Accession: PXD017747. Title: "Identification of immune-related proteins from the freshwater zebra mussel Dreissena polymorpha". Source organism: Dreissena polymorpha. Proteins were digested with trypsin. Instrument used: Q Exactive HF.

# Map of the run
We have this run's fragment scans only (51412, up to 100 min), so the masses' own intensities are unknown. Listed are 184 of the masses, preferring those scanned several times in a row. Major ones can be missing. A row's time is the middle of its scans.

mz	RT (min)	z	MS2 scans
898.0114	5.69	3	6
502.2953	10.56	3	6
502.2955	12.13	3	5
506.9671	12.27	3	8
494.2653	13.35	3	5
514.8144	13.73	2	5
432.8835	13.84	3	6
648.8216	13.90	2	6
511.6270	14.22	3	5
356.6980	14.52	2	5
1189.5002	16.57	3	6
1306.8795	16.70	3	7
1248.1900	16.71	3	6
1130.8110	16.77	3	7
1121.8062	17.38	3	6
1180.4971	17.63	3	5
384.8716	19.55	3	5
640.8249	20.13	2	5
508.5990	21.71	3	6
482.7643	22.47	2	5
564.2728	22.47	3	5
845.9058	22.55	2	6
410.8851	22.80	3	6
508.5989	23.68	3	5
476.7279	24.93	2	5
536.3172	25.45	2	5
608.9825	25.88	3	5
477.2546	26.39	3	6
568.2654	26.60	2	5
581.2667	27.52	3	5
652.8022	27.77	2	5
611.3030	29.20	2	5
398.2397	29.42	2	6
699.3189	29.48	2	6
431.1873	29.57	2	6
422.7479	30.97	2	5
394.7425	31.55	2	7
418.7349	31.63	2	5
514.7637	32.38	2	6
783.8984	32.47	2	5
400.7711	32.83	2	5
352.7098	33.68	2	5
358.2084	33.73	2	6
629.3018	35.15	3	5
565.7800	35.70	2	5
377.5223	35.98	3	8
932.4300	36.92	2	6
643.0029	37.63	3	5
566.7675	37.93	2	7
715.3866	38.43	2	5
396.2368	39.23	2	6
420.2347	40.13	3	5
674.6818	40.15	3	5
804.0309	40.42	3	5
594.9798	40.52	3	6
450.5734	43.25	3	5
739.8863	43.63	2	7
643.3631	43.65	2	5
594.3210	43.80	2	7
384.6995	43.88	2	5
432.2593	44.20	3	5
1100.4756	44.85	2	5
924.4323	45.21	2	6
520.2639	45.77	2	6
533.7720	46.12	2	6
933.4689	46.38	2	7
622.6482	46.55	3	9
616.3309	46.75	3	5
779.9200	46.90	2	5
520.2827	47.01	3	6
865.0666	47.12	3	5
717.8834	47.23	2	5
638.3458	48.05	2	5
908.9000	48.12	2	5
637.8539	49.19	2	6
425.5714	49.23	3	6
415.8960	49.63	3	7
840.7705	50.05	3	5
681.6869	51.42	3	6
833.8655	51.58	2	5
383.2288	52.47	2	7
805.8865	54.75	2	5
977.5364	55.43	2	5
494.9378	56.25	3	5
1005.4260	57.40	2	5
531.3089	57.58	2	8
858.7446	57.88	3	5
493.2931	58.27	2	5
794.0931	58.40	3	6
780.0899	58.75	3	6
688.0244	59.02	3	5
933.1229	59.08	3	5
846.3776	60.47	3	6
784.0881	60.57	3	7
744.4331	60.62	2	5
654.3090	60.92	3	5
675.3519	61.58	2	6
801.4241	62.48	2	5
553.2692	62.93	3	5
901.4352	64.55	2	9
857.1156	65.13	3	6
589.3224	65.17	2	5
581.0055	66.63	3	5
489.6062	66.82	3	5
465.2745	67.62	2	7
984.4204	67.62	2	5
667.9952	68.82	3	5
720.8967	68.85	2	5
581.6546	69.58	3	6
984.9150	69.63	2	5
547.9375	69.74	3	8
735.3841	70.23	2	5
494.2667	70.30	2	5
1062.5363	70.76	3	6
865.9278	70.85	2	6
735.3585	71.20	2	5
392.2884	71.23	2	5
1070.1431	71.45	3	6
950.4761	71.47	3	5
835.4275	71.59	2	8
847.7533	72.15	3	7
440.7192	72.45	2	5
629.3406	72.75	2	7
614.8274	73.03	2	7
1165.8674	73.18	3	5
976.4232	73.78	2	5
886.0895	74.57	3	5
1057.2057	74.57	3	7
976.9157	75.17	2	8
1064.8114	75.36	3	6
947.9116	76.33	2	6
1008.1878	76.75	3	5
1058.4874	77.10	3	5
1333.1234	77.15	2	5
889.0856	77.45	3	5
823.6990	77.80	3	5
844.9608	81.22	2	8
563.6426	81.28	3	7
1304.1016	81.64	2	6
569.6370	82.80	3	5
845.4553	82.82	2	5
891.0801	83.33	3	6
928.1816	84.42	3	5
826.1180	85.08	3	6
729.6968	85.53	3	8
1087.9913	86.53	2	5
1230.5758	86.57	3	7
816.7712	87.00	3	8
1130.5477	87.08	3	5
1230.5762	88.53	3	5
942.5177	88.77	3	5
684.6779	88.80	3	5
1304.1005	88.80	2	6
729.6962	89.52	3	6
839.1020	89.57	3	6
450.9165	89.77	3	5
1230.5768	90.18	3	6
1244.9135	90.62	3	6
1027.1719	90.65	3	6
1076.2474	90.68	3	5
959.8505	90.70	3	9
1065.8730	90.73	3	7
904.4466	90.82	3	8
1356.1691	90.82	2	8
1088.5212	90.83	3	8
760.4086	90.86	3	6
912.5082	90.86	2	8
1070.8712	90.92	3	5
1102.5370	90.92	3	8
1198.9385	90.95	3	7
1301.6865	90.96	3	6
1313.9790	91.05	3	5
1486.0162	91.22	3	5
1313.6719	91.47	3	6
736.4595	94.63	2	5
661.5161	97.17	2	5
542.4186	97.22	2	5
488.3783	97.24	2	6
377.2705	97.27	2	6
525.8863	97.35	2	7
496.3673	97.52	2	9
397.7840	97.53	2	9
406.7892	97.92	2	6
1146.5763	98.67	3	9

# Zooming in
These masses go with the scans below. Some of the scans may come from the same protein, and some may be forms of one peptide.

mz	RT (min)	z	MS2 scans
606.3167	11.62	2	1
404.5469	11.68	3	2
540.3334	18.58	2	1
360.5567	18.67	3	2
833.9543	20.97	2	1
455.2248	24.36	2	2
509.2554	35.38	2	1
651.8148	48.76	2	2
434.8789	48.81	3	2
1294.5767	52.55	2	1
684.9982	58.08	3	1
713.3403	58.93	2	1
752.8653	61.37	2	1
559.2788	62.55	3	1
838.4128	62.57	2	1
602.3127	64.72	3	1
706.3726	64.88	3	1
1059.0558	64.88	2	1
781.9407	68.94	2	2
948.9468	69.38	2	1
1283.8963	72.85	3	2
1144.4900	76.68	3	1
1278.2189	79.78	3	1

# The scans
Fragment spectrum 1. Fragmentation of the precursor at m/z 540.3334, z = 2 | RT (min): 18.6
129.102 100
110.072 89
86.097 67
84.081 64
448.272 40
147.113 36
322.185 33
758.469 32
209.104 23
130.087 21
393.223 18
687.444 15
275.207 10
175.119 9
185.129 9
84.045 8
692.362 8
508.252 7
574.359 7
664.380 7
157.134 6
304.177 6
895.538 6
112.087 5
Fragment matches:
y1	147.113
y2	275.207
y5	574.359
y6	687.444
y7	758.469
y8	895.538
y8++	448.272
b2	185.129
b3	322.185
b4	393.223
b7	692.362
y1-H2O	129.102
y1-NH3	130.087
b3-H2O	304.177
a2	157.134
a7	664.380
int AH	209.104
imm(E-H2O)	84.045
imm(K-NH3)	84.081
imm(L/I)	86.097
imm(H)	110.072
Sequence: LAHAIGEIKK - secure
Source protein: K Homology domain-containing protein (DPMN_083149, A0A9D4BAU4)

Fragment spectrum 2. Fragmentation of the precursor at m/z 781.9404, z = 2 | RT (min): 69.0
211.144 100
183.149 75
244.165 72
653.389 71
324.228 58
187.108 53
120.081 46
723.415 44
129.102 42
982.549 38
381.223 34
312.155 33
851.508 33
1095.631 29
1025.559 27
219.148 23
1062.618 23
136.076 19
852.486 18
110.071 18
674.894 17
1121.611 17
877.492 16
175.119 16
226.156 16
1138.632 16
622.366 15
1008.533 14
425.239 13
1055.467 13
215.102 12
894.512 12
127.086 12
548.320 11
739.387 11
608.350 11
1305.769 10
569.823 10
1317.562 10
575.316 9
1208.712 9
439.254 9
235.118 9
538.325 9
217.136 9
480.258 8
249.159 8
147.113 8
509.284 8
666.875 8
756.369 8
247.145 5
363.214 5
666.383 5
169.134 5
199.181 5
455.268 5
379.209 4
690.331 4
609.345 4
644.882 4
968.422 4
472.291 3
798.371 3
Fragment matches:
y1	147.113
y2	244.165
y3	381.223
y4	509.284
y5	622.366
y6	723.415
y7	894.512
y8	1025.559
y9	1138.632
y9++	569.823
y11++	674.894
b2	215.102
b3	312.155
b4	425.239
b5	538.325
y1-H2O	129.102
y2-H2O	226.156
y3-H2O	363.214
y7-NH3	877.492
y7-NH3++	439.254
y8-NH3	1008.533
y9-NH3	1121.611
y11-NH3++	666.383
a2	187.108
int PLL	324.228
int LQH	379.209
int PLLM	455.268
int TLQH	480.258
imm(H)	110.071
Sequence: DVPLLMK[+43.0058]TLQHPK - probable
Source protein: Ras GTPase-activating-like protein IQGAP1 (DPMN_106592, A0A9D4K591)

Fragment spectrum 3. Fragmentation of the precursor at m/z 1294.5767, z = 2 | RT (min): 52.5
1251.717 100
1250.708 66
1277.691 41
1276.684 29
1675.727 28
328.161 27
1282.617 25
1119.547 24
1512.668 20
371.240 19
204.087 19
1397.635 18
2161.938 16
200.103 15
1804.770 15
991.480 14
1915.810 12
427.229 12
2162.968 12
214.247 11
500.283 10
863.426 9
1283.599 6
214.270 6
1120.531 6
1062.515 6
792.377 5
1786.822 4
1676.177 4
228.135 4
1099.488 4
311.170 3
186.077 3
Fragment matches:
y3	371.240
y4	500.283
y6	792.377
y7	863.426
y9	991.480
y10	1062.515
y11	1119.547
y12	1282.617
y13	1397.635
y14	1512.668
y15	1675.727
y16	1804.770
y19	2161.938
b2	200.103
b3	328.161
b4	427.229
y17-NH3	1915.810
int QV	228.135
Sequence: AQQVTQQEYDDYGAGAAYEEPVR - secure
Source protein: K Homology domain-containing protein (DPMN_083149, A0A9D4BAU4)

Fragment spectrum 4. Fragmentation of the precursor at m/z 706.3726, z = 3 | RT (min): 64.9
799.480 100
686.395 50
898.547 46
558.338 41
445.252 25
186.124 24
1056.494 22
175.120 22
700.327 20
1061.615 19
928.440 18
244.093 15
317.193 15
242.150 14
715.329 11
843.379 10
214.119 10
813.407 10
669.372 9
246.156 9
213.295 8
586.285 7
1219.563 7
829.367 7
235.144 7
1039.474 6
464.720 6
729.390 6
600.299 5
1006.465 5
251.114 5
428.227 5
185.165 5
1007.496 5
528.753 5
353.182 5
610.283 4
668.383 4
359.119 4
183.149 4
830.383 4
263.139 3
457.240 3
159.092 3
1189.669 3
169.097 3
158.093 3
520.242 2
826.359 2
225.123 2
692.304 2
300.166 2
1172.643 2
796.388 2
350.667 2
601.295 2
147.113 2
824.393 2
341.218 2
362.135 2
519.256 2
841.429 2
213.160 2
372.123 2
Fragment matches:
y1	175.120
y2	246.156
y3	317.193
y4	445.252
y5	558.338
y6	686.395
y7	799.480
y8	898.547
y9	1061.615
y10	1189.669
b2	214.119
b4	457.240
b5	586.285
b6	700.327
b6++	350.667
b7	813.407
b8	928.440
b8++	464.720
b9	1056.494
b9++	528.753
b10	1219.563
b10++	610.283
y1-NH3	158.093
y3-NH3	300.166
y4-NH3	428.227
y6-NH3	669.372
y10-NH3	1172.643
b7-NH3	796.388
b9-NH3	1039.474
b9-NH3++	520.242
a2	186.124
int VI-CO	185.165
int VI	213.160
int YV-CO	235.144
int IQ	242.150
int EN	244.093
int YV	263.139
int VIQ	341.218
int DEN	359.119
Sequence: NVKDENIDQYVIQLQAAR - secure
Source protein: Ras GTPase-activating-like protein IQGAP1 (DPMN_106592, A0A9D4K591)

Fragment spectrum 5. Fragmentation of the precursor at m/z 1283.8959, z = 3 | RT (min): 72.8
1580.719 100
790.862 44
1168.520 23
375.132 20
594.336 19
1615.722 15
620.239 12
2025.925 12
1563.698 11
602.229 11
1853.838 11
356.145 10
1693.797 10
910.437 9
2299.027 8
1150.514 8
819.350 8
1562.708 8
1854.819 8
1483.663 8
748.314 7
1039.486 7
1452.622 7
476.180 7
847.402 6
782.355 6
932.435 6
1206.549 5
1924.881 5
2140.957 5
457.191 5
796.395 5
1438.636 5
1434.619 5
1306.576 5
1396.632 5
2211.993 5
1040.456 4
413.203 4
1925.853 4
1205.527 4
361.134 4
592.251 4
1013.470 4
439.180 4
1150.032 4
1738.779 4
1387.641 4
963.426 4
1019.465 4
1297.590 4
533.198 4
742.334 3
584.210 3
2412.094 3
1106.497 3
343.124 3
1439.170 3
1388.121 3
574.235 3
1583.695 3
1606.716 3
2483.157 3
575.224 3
Fragment matches:
y4	594.336
y6	796.395
y7	910.437
y8	1039.486
y9	1168.520
y11	1396.632
y12	1483.663
y12++	742.334
y13	1580.719
y13++	790.862
y14	1693.797
y14++	847.402
y15	1853.838
y16	1924.881
y17	2025.925
y17++	1013.470
y18	2140.957
y19	2211.993
y19++	1106.497
y20	2299.027
y20++	1150.032
y21	2412.094
y21++	1206.549
y22	2483.157
y24++	1387.641
y28++	1615.722
b3	375.132
b4	476.180
b5	533.198
b6	620.239
y9-H2O	1150.514
y13-H2O	1562.708
y13-NH3	1563.698
y13-NH3++	782.355
y23-NH3++	1297.590
y28-H2O++	1606.716
b6-H2O	602.229
int PEE	356.145
int DTGS	361.134
int PSLD	413.203
int PEET	457.191
int PEETYQ	748.314
Sequence: C[+57.0215]VDTGSPEETYQALSADTAC[+57.0215]IPSLDEENSDRYQK - secure
Source protein: Ras GTPase-activating-like protein IQGAP1 (DPMN_106592, A0A9D4K591)

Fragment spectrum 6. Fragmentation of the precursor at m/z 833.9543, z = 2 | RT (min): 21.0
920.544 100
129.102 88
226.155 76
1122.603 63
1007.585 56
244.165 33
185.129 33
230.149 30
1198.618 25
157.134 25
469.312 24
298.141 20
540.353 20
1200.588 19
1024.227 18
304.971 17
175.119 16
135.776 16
Fragment matches:
y2	244.165
y4	469.312
y5	540.353
y9	920.544
y10	1007.585
y11	1122.603
b12	1198.618
y1-H2O	129.102
y2-H2O	226.155
b3-H2O	298.141
int TK	230.149
Sequence: ESVTKDSPPSVAPKPK - probable
Source protein: Ras GTPase-activating-like protein IQGAP1 (DPMN_106592, A0A9D4K591)

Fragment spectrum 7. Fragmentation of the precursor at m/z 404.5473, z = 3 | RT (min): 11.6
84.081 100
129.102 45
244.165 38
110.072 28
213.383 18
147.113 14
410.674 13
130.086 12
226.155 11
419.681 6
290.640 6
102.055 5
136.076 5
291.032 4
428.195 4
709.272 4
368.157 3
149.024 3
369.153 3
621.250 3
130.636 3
Fragment matches:
y1	147.113
y2	244.165
b7++	428.195
y1-H2O	129.102
y1-NH3	130.086
y2-H2O	226.155
b6-NH3++	369.153
b7-NH3++	419.681
int ETH	368.157
imm(K-NH3)	84.081
imm(E)	102.055
imm(H)	110.072
Sequence: KEETHETLPK - probable
Source protein: Ras GTPase-activating-like protein IQGAP1 (DPMN_106592, A0A9D4K591)

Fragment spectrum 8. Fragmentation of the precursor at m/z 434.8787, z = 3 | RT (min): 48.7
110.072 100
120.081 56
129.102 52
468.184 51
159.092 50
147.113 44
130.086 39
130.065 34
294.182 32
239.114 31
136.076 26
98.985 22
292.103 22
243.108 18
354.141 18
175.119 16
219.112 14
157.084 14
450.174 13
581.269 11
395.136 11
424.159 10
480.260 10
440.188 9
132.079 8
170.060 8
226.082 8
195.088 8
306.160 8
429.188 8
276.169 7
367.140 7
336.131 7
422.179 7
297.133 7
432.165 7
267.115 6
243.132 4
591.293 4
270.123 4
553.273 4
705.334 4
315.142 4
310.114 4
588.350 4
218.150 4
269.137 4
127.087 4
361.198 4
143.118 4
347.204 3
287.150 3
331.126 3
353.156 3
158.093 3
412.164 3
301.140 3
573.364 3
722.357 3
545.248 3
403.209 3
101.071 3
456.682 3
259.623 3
Fragment matches:
y1	147.113
y2	294.182
y3	480.260
y5	722.357
b2	239.114
b3	354.141
b4	468.184
b5	581.269
y1-H2O	129.102
y1-NH3	130.086
y2-H2O	276.169
y4-NH3	591.293
y5-NH3	705.334
b3-H2O	336.131
b4-H2O	450.174
b4-NH3++	226.082
a4	440.188
a5	553.273
int NQ	243.108
int TDN	331.126
int NQW	429.188
imm(Q)	101.071
imm(H)	110.072
imm(F)	120.081
imm(W)	159.092
Sequence: HTDNLNQWFK - secure
Source protein: Ras GTPase-activating-like protein IQGAP1 (DPMN_106592, A0A9D4K591)

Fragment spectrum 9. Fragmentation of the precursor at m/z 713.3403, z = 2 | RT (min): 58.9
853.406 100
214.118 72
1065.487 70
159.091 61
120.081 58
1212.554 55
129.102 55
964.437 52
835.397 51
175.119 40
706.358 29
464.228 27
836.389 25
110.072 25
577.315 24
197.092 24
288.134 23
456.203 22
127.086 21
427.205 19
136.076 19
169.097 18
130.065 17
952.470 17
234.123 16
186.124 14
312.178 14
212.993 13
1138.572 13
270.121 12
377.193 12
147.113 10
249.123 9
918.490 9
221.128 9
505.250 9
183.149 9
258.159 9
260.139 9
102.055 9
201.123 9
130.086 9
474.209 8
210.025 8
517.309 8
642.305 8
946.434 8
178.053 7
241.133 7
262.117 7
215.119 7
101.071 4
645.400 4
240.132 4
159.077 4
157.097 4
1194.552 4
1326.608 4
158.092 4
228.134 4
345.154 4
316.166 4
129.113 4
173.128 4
Fragment matches:
y1	175.119
y3	377.193
y4	464.228
y5	577.315
y6	706.358
y7	835.397
y8	964.437
y9	1065.487
y10	1212.554
y11	1326.608
b2	214.118
y1-NH3	158.092
y8-H2O	946.434
y8-NH3++	474.209
y10-H2O	1194.552
b2-NH3	197.092
a2	186.124
int SA	159.077
int IS-CO	173.128
int IS	201.123
int FT-CO	221.128
int NF-CO	234.123
int FT	249.123
int NF	262.117
imm(E)	102.055
imm(F)	120.081
imm(R)	129.113
Sequence: VNFTEEEISAMR - secure
Source protein: Ras GTPase-activating-like protein IQGAP1 (DPMN_106592, A0A9D4K591)

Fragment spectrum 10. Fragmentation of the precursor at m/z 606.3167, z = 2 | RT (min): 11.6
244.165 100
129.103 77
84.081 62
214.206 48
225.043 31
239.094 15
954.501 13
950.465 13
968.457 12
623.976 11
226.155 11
Fragment matches:
y2	244.165
y8	954.501
b8	968.457
y1-H2O	129.103
y2-H2O	226.155
b8-H2O	950.465
imm(K-NH3)	84.081
Sequence: KEETHETLPK - uncertain
Source protein: Ras GTPase-activating-like protein IQGAP1 (DPMN_106592, A0A9D4K591), if the peptide is right

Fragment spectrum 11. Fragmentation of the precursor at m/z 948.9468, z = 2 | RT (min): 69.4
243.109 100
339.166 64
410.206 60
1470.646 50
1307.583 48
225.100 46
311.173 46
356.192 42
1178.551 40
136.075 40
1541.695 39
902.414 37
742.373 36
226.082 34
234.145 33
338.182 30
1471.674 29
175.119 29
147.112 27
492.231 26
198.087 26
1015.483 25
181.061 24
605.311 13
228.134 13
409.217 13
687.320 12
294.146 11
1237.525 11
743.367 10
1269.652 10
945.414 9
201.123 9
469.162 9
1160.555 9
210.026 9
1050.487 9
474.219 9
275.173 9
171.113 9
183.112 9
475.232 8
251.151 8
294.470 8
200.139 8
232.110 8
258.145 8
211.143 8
Fragment matches:
y1	147.112
y2	234.145
y4	492.231
y5	605.311
y6	742.373
y7	902.414
y8	1015.483
y9	1178.551
y10	1307.583
y11	1470.646
y12	1541.695
b2	243.109
b3	356.192
y4-H2O	474.219
y9-H2O	1160.555
b2-H2O	225.100
b2-NH3	226.082
b3-H2O	338.182
b3-NH3	339.166
b4-H2O	409.217
b4-NH3	410.206
int NI-CO	200.139
int NI	228.134
int HL	251.151
imm(Y)	136.075
Sequence: QNIAYEYLC[+57.0215]HLEESK - secure
Source protein: Ras GTPase-activating-like protein IQGAP1 (DPMN_106592, A0A9D4K591)

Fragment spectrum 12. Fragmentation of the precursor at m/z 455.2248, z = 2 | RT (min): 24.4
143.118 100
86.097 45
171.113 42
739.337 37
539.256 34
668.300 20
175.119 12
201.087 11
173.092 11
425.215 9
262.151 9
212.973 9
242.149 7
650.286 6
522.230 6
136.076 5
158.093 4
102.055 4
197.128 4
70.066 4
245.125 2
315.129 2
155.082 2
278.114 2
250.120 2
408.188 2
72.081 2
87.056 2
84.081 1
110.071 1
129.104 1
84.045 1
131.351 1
Fragment matches:
y1	175.119
y2	262.151
y3	425.215
y4	539.256
y5	668.300
y6	739.337
b2	171.113
b3	242.149
y1-NH3	158.093
y2-NH3	245.125
y3-NH3	408.188
y4-NH3	522.230
y5-H2O	650.286
a2	143.118
int AE-CO	173.092
int AE	201.087
int NY-CO	250.120
int NY	278.114
int AEN	315.129
imm(E-H2O)	84.045
imm(L/I)	86.097
imm(N)	87.056
imm(E)	102.055
imm(Y)	136.076
Sequence: GLAENYSR - secure
Source protein: Ras GTPase-activating-like protein IQGAP1 (DPMN_106592, A0A9D4K591)

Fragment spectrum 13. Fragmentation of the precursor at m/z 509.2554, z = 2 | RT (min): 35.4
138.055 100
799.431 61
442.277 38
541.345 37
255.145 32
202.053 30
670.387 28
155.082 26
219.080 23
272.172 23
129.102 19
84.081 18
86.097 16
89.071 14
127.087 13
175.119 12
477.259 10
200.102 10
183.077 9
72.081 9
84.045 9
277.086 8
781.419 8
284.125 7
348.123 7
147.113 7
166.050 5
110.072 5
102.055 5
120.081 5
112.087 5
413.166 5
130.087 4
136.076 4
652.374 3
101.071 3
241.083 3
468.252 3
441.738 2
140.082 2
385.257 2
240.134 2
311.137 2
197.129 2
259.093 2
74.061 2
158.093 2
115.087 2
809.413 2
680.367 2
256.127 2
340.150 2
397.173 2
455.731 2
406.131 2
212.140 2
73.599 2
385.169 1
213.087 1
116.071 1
Fragment matches:
y1	175.119
y2	272.172
y3	385.257
y4	442.277
y5	541.345
y6	670.387
y7	799.431
b2	219.080
b3	348.123
y1-NH3	158.093
y2-NH3	255.145
y6-H2O	652.374
y7-H2O	781.419
b2-CH4SO	155.082
b3-CH4SO	284.125
b4-CH4SO	413.166
p-CH4SO++	477.259
int EE-H2O	241.083
int EE	259.093
int M[+15.9949]E	277.086
int M[+15.9949]EE	406.131
imm(V)	72.081
imm(E-H2O)	84.045
imm(L/I)	86.097
imm(E)	102.055
imm(R-NH3)	112.087
Sequence: AM[+15.9949]EEVGLPR - secure
Source protein: Ras GTPase-activating-like protein IQGAP1 (DPMN_106592, A0A9D4K591)

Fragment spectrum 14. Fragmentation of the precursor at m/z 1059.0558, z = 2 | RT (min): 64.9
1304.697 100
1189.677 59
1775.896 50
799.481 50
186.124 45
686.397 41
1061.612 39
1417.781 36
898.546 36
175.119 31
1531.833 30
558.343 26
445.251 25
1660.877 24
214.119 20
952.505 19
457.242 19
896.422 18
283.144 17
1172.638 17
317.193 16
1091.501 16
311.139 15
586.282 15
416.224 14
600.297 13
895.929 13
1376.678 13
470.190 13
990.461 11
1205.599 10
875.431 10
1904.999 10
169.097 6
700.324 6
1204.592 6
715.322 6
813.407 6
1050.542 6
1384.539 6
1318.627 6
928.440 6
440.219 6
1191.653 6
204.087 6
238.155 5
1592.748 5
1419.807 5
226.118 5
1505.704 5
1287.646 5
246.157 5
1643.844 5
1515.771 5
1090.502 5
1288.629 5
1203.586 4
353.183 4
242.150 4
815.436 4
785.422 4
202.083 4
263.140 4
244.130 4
The same neutral mass as scan 4, at another charge and at about the same time. The peaks in common include that scan's y3, y4, y5, y6, y7, y8, y9 and y10.
Fragment matches:
y1	175.119
y2	246.157
y3	317.193
y4	445.251
y5	558.343
y6	686.397
y7	799.481
y8	898.546
y9	1061.612
y10	1189.677
y11	1304.697
y12	1417.781
y13	1531.833
y14	1660.877
y15	1775.896
y16++	952.505
b2	214.119
b4	457.242
b5	586.282
b6	700.324
b7	813.407
b8	928.440
b11	1318.627
y10-NH3	1172.638
y14-NH3	1643.844
b4-NH3	440.219
a2	186.124
a7	785.422
p-NH3++	1050.542
int IQ	242.150
int KD	244.130
int YV	263.140
Sequence: NVKDENIDQYVIQLQAAR - secure
Source protein: Ras GTPase-activating-like protein IQGAP1 (DPMN_106592, A0A9D4K591)

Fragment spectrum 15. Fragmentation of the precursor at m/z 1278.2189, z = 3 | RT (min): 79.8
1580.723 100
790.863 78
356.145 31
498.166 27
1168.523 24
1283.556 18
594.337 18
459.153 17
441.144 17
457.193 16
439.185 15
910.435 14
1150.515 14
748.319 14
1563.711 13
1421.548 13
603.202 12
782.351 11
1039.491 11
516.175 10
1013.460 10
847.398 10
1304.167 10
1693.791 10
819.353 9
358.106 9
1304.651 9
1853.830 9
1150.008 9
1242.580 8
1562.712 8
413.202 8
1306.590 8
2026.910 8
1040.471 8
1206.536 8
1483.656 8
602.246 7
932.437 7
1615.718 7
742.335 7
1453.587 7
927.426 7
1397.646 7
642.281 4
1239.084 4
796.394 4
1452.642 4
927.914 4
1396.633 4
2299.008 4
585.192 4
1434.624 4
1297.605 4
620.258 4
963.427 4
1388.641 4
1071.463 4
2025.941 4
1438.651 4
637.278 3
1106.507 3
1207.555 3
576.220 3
Compared with scan 5, this peptide measures about 17.03 Da lighter. Recurring here: scan 5's y15, y17, y17++, y19++, y20, y20++, y21++ and y28++. Shifted by that mass: scan 5's b3 to 358.106, b4 to 459.153, b5 to 516.175, b6 to 603.202.
Fragment matches:
y4	594.337
y6	796.394
y7	910.435
y8	1039.491
y9	1168.523
y10	1283.556
y10++	642.281
y11	1396.633
y12	1483.656
y12++	742.335
y13	1580.723
y13++	790.863
y14	1693.791
y14++	847.398
y15	1853.830
y15++	927.426
y17	2025.941
y17++	1013.460
y19++	1106.507
y20	2299.008
y20++	1150.008
y21++	1206.536
y28++	1615.718
b3	358.106
b4	459.153
b5	516.175
b6	603.202
b13	1421.548
y9-H2O	1150.515
y13-H2O	1562.712
y13-NH3	1563.711
y13-NH3++	782.351
b4-H2O	441.144
b5-H2O	498.166
b6-H2O	585.192
int PEE	356.145
int PSLD	413.202
int PEET	457.193
int PEETY	620.258
int PEETYQ	748.319
Sequence: C[+39.9949]VDTGSPEETYQALSADTAC[+57.0215]IPSLDEENSDRYQK - favoured
Source protein: Ras GTPase-activating-like protein IQGAP1 (DPMN_106592, A0A9D4K591), if the peptide is right

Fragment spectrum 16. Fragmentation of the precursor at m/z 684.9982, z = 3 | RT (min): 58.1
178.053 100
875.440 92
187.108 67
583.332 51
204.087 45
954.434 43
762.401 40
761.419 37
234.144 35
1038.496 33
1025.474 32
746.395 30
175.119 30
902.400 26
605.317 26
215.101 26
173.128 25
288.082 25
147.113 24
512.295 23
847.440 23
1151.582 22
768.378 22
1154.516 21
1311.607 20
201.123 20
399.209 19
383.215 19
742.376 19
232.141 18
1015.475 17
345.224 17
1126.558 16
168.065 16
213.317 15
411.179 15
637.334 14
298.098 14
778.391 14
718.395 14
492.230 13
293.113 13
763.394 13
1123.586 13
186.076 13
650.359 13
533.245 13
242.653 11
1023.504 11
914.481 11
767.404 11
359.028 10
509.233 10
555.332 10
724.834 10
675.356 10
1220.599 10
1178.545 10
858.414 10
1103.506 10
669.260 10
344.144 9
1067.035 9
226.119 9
Relative to scan 11, this peptide measures about 156.09 Da heavier. The peaks in common include scan 11's y1, y2, y4, y5, y6, y7, y8 and y9. Shifted by that mass: that scan's b2 to 399.209 (b3 here), b3 to 512.295 (b4 here).
Fragment matches:
y1	147.113
y2	234.144
y4	492.230
y5	605.317
y6	742.376
y7	902.400
y8	1015.475
y9	1178.545
b3	399.209
b4	512.295
b5	583.332
b6	746.395
b7	875.440
b8	1038.496
b9	1151.582
b10	1311.607
b11++	724.834
b7-NH3	858.414
a5	555.332
a6	718.395
a7	847.440
a9	1123.586
int LC[+57.0215]H	411.179
int HLEE	509.233
Sequence: RQNIAYEYLC[+57.0215]HLEESK - secure
Source protein: Ras GTPase-activating-like protein IQGAP1 (DPMN_106592, A0A9D4K591)

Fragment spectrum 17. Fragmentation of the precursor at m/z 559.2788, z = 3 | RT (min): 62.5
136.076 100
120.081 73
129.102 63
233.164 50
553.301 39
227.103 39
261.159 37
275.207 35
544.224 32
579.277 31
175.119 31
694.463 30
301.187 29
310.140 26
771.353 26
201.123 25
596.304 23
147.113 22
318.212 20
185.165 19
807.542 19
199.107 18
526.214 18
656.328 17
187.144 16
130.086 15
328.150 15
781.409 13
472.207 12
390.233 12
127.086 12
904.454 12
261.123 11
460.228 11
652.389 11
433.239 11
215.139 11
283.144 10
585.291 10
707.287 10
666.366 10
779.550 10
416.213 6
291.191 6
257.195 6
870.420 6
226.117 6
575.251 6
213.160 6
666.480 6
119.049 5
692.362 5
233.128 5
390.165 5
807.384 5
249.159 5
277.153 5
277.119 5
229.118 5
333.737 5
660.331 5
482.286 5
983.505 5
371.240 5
Fragment matches: no assignments
Sequence: no confident match

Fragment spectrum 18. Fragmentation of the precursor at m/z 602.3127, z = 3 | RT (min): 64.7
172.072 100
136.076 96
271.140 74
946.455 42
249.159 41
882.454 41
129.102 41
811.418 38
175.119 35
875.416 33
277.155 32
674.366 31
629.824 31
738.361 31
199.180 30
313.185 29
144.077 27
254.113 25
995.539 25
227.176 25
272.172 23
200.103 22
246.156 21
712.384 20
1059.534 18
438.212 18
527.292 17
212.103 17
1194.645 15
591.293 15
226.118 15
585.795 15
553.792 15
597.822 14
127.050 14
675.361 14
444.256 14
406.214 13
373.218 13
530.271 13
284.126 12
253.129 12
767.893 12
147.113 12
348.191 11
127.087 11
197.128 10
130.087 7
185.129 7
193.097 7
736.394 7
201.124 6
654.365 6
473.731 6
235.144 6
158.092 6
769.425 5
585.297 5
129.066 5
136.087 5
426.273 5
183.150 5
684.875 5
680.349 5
Fragment matches:
y1	175.119
y3	373.218
y4	444.256
y5	591.293
y6	738.361
y7	875.416
y7++	438.212
y8	946.455
y8++	473.731
y9	1059.534
y9++	530.271
y11++	629.824
y13++	767.893
b2	172.072
b3	271.140
y1-NH3	158.092
y5-CH4SO	527.292
y6-CH4SO	674.366
y7-CH4SO	811.418
y7-CH4SO++	406.214
y8-CH4SO	882.454
y9-CH4SO	995.539
y10-H2O++	585.297
y10-NH3++	585.795
y11-CH4SO++	597.822
b3-H2O	253.129
b3-NH3	254.113
a2	144.077
int LA	185.129
int AQ	200.103
int YL-CO	249.159
int YL	277.155
int LAQ	313.185
int YLA	348.191
int LAQL	426.273
imm(Y)	136.076
Sequence: NGVYLAQLAHFM[+15.9949]APTR - secure
Source protein: Ras GTPase-activating-like protein IQGAP1 (DPMN_106592, A0A9D4K591)

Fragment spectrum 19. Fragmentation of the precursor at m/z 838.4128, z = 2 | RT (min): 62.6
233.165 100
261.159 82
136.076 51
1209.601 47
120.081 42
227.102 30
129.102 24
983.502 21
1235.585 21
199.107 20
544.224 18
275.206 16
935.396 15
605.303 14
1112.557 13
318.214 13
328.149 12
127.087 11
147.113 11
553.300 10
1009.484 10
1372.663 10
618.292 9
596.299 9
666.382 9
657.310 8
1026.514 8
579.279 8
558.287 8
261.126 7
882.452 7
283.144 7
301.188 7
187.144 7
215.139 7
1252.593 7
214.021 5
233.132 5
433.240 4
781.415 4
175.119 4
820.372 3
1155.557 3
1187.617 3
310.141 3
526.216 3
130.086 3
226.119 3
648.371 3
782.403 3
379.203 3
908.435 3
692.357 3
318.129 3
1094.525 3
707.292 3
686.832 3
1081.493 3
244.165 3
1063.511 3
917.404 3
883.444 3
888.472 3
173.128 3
Fragment matches: no assignments
Sequence: no reliable match

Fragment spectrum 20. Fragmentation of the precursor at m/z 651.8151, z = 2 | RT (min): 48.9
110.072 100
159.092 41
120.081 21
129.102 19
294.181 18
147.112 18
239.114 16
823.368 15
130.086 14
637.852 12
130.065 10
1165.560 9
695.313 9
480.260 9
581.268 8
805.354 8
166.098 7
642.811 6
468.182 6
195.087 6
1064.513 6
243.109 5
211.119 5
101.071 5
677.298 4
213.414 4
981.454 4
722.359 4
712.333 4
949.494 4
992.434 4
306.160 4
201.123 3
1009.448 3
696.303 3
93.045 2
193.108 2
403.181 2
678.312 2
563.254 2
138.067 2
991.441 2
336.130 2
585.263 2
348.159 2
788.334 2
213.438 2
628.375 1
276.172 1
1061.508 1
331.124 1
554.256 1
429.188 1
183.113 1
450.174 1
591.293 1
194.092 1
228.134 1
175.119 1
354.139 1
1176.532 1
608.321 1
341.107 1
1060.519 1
Same neutral mass as scan 8, in a different charge state and at about the same time. The peaks in common include that scan's b2, b3, b4, b5, y1, y2, y3 and y5.
Fragment matches:
y1	147.112
y2	294.181
y3	480.260
y4	608.321
y5	722.359
y7	949.494
y8	1064.513
y9	1165.560
b2	239.114
b3	354.139
b4	468.182
b5	581.268
b6	695.313
b6++	348.159
b7	823.368
b8	1009.448
y1-H2O	129.102
y1-NH3	130.086
y2-H2O	276.172
y4-NH3	591.293
b3-H2O	336.130
b4-H2O	450.174
b5-H2O	563.254
b6-H2O	677.298
b7-H2O	805.354
b7-H2O++	403.181
b8-H2O	991.441
a2	211.119
a8	981.454
p-H2O++	642.811
int NL	228.134
int NQ	243.109
int TDN	331.124
int NQW	429.188
imm(Q)	101.071
imm(H)	110.072
imm(F)	120.081
imm(W)	159.092
Sequence: HTDNLNQWFK - secure
Source protein: Ras GTPase-activating-like protein IQGAP1 (DPMN_106592, A0A9D4K591)

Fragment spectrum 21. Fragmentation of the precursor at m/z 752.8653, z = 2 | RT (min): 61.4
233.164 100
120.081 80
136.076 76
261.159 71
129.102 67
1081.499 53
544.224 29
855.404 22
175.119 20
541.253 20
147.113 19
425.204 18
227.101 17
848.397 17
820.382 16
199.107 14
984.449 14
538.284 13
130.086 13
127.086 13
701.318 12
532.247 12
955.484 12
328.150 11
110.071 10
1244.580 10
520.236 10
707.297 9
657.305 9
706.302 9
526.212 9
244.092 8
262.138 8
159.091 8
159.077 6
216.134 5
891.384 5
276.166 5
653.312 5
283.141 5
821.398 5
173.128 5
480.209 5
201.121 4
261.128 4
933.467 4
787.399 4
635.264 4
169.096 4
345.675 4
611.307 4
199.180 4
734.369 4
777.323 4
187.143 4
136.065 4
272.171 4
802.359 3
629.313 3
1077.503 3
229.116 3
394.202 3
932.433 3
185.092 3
Fragment matches:
y1	147.113
y2	262.138
y3	425.204
y4	538.284
y5	653.312
y7	855.404
y8	984.449
y9	1081.499
y9++	541.253
b2	261.159
y1-H2O	129.102
y1-NH3	130.086
y9-H2O++	532.247
a2	233.164
int PE-CO	199.107
int DI-CO	201.121
int PE	227.101
int DI	229.116
int PET	328.150
int PETTD	544.224
int PETTDI	657.305
imm(F)	120.081
imm(Y)	136.076
Sequence: IFYPETTDIYDK - secure
Source protein: Ras GTPase-activating-like protein IQGAP1 (DPMN_106592, A0A9D4K591)

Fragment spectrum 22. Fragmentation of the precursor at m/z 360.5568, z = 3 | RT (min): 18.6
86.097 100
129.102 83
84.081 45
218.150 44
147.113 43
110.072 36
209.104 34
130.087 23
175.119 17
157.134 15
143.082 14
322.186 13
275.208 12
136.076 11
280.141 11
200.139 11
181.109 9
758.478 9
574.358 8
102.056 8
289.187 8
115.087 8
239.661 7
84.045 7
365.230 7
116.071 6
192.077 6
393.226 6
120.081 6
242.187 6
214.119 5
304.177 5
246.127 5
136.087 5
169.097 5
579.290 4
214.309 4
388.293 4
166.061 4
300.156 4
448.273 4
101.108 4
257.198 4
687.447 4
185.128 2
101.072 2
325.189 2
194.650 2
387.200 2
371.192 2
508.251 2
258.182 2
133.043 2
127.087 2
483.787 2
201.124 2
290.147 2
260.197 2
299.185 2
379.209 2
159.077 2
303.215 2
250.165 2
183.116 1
Same neutral mass as scan 1, at another charge and at about the same time. Recurring here: that scan's b3, b4, y1, y2, y5, y6, y7 and y8++.
Fragment matches:
y1	147.113
y2	275.208
y3	388.293
y3++	194.650
y5	574.358
y6	687.447
y7	758.478
y8++	448.273
y8+++	299.185
y9++	483.787
b2	185.128
b3	322.186
b4	393.226
y1-H2O	129.102
y1-NH3	130.087
y2-H2O	257.198
y2-NH3	258.182
y4-H2O++	250.165
b3-H2O	304.177
a2	157.134
a4	365.230
int AH-CO	181.109
int AH	209.104
int IK	242.187
int AHA	280.141
int IGE	300.156
int AIGE	371.192
int HAIG	379.209
imm(E-H2O)	84.045
imm(K-NH3)	84.081
imm(L/I)	86.097
imm(K)	101.108
imm(E)	102.056
imm(H)	110.072
Sequence: LAHAIGEIKK - secure
Source protein: K Homology domain-containing protein (DPMN_083149, A0A9D4BAU4)

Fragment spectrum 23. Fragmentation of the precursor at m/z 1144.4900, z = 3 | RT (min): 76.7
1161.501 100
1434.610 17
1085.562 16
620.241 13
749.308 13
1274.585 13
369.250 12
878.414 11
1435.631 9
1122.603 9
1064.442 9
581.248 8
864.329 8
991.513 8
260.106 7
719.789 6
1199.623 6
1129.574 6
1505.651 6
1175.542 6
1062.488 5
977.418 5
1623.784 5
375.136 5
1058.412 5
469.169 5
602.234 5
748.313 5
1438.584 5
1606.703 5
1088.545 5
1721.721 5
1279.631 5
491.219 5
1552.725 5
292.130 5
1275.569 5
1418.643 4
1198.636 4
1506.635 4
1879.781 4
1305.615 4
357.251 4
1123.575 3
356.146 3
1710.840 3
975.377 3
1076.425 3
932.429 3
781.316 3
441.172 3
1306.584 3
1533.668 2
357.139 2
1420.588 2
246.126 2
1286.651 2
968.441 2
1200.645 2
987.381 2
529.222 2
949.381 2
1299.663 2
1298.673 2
Fragment matches:
y4	491.219
y6	749.308
y7	864.329
y8	977.418
y9	1064.442
y10	1161.501
y10++	581.248
y11	1274.585
y12	1434.610
y13	1505.651
y14	1606.703
y15	1721.721
y17	1879.781
b2	260.106
b3	375.136
b6	620.241
b9	975.377
b10	1076.425
b13	1438.584
b6-H2O	602.234
b10-H2O	1058.412
b13-H2O	1420.588
b14-H2O	1533.668
int YQ	292.130
int PEE	356.146
int PEETYQ	748.313
Sequence: C[+57.0215]VDTGSPEETYQALSADTAC[+57.0215]IPSLDEENSDR via the M+1 peak - secure
Source protein: Ras GTPase-activating-like protein IQGAP1 (DPMN_106592, A0A9D4K591)

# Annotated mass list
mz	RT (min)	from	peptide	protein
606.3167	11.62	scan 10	KEETHETLPK (uncertain)	Ras GTPase-activating-like protein IQGAP1 (A0A9D4K591), if the peptide is right
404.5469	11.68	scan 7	KEETHETLPK	Ras GTPase-activating-like protein IQGAP1 (A0A9D4K591)
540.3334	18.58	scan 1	LAHAIGEIKK	K Homology domain-containing protein (A0A9D4BAU4)
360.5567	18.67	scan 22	LAHAIGEIKK	K Homology domain-containing protein (A0A9D4BAU4)
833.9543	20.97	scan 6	ESVTKDSPPSVAPKPK	Ras GTPase-activating-like protein IQGAP1 (A0A9D4K591)
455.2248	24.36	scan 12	GLAENYSR	Ras GTPase-activating-like protein IQGAP1 (A0A9D4K591)
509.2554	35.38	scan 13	AM[+15.9949]EEVGLPR	Ras GTPase-activating-like protein IQGAP1 (A0A9D4K591)
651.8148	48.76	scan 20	HTDNLNQWFK	Ras GTPase-activating-like protein IQGAP1 (A0A9D4K591)
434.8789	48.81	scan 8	HTDNLNQWFK	Ras GTPase-activating-like protein IQGAP1 (A0A9D4K591)
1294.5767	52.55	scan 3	AQQVTQQEYDDYGAGAAYEEPVR	K Homology domain-containing protein (A0A9D4BAU4)
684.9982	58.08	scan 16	RQNIAYEYLC[+57.0215]HLEESK	Ras GTPase-activating-like protein IQGAP1 (A0A9D4K591)
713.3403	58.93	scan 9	VNFTEEEISAMR	Ras GTPase-activating-like protein IQGAP1 (A0A9D4K591)
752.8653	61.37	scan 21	IFYPETTDIYDK	Ras GTPase-activating-like protein IQGAP1 (A0A9D4K591)
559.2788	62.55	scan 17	unknown	-
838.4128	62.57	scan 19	unknown	-
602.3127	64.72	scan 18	NGVYLAQLAHFM[+15.9949]APTR	Ras GTPase-activating-like protein IQGAP1 (A0A9D4K591)
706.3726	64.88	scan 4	NVKDENIDQYVIQLQAAR	Ras GTPase-activating-like protein IQGAP1 (A0A9D4K591)
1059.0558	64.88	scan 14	NVKDENIDQYVIQLQAAR	Ras GTPase-activating-like protein IQGAP1 (A0A9D4K591)
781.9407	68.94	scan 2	DVPLLMK[+43.0058]TLQHPK	Ras GTPase-activating-like protein IQGAP1 (A0A9D4K591)
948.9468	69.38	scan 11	QNIAYEYLC[+57.0215]HLEESK	Ras GTPase-activating-like protein IQGAP1 (A0A9D4K591)
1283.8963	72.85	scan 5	C[+57.0215]VDTGSPEETYQALSADTAC[+57.0215]IPSLDEENSDRYQK	Ras GTPase-activating-like protein IQGAP1 (A0A9D4K591)
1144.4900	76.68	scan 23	C[+57.0215]VDTGSPEETYQALSADTAC[+57.0215]IPSLDEENSDR via the M+1 peak	Ras GTPase-activating-like protein IQGAP1 (A0A9D4K591)
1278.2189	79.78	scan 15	C[+39.9949]VDTGSPEETYQALSADTAC[+57.0215]IPSLDEENSDRYQK (uncertain)	Ras GTPase-activating-like protein IQGAP1 (A0A9D4K591), if the peptide is right

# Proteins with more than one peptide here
- Scans 1, 3 and 22: 2 peptides of K Homology domain-containing protein (DPMN_083149, A0A9D4BAU4). These scans cover residues 154-163 and 337-359 of its 626 residues.
- Scans 2, 4, 5, 6, 7, 8, 9, 11, 12, 13, 14, 16, 18, 20, 21 and 23: 14 peptides of Ras GTPase-activating-like protein IQGAP1 (DPMN_106592, A0A9D4K591). These scans cover residues 60-69, 105-120, 154-169, 192-207, 230-260, 293-304, 371-378, 458-475, 526-538 and 588-621 of its 1609 residues. Scans 10 and 15 may belong here too.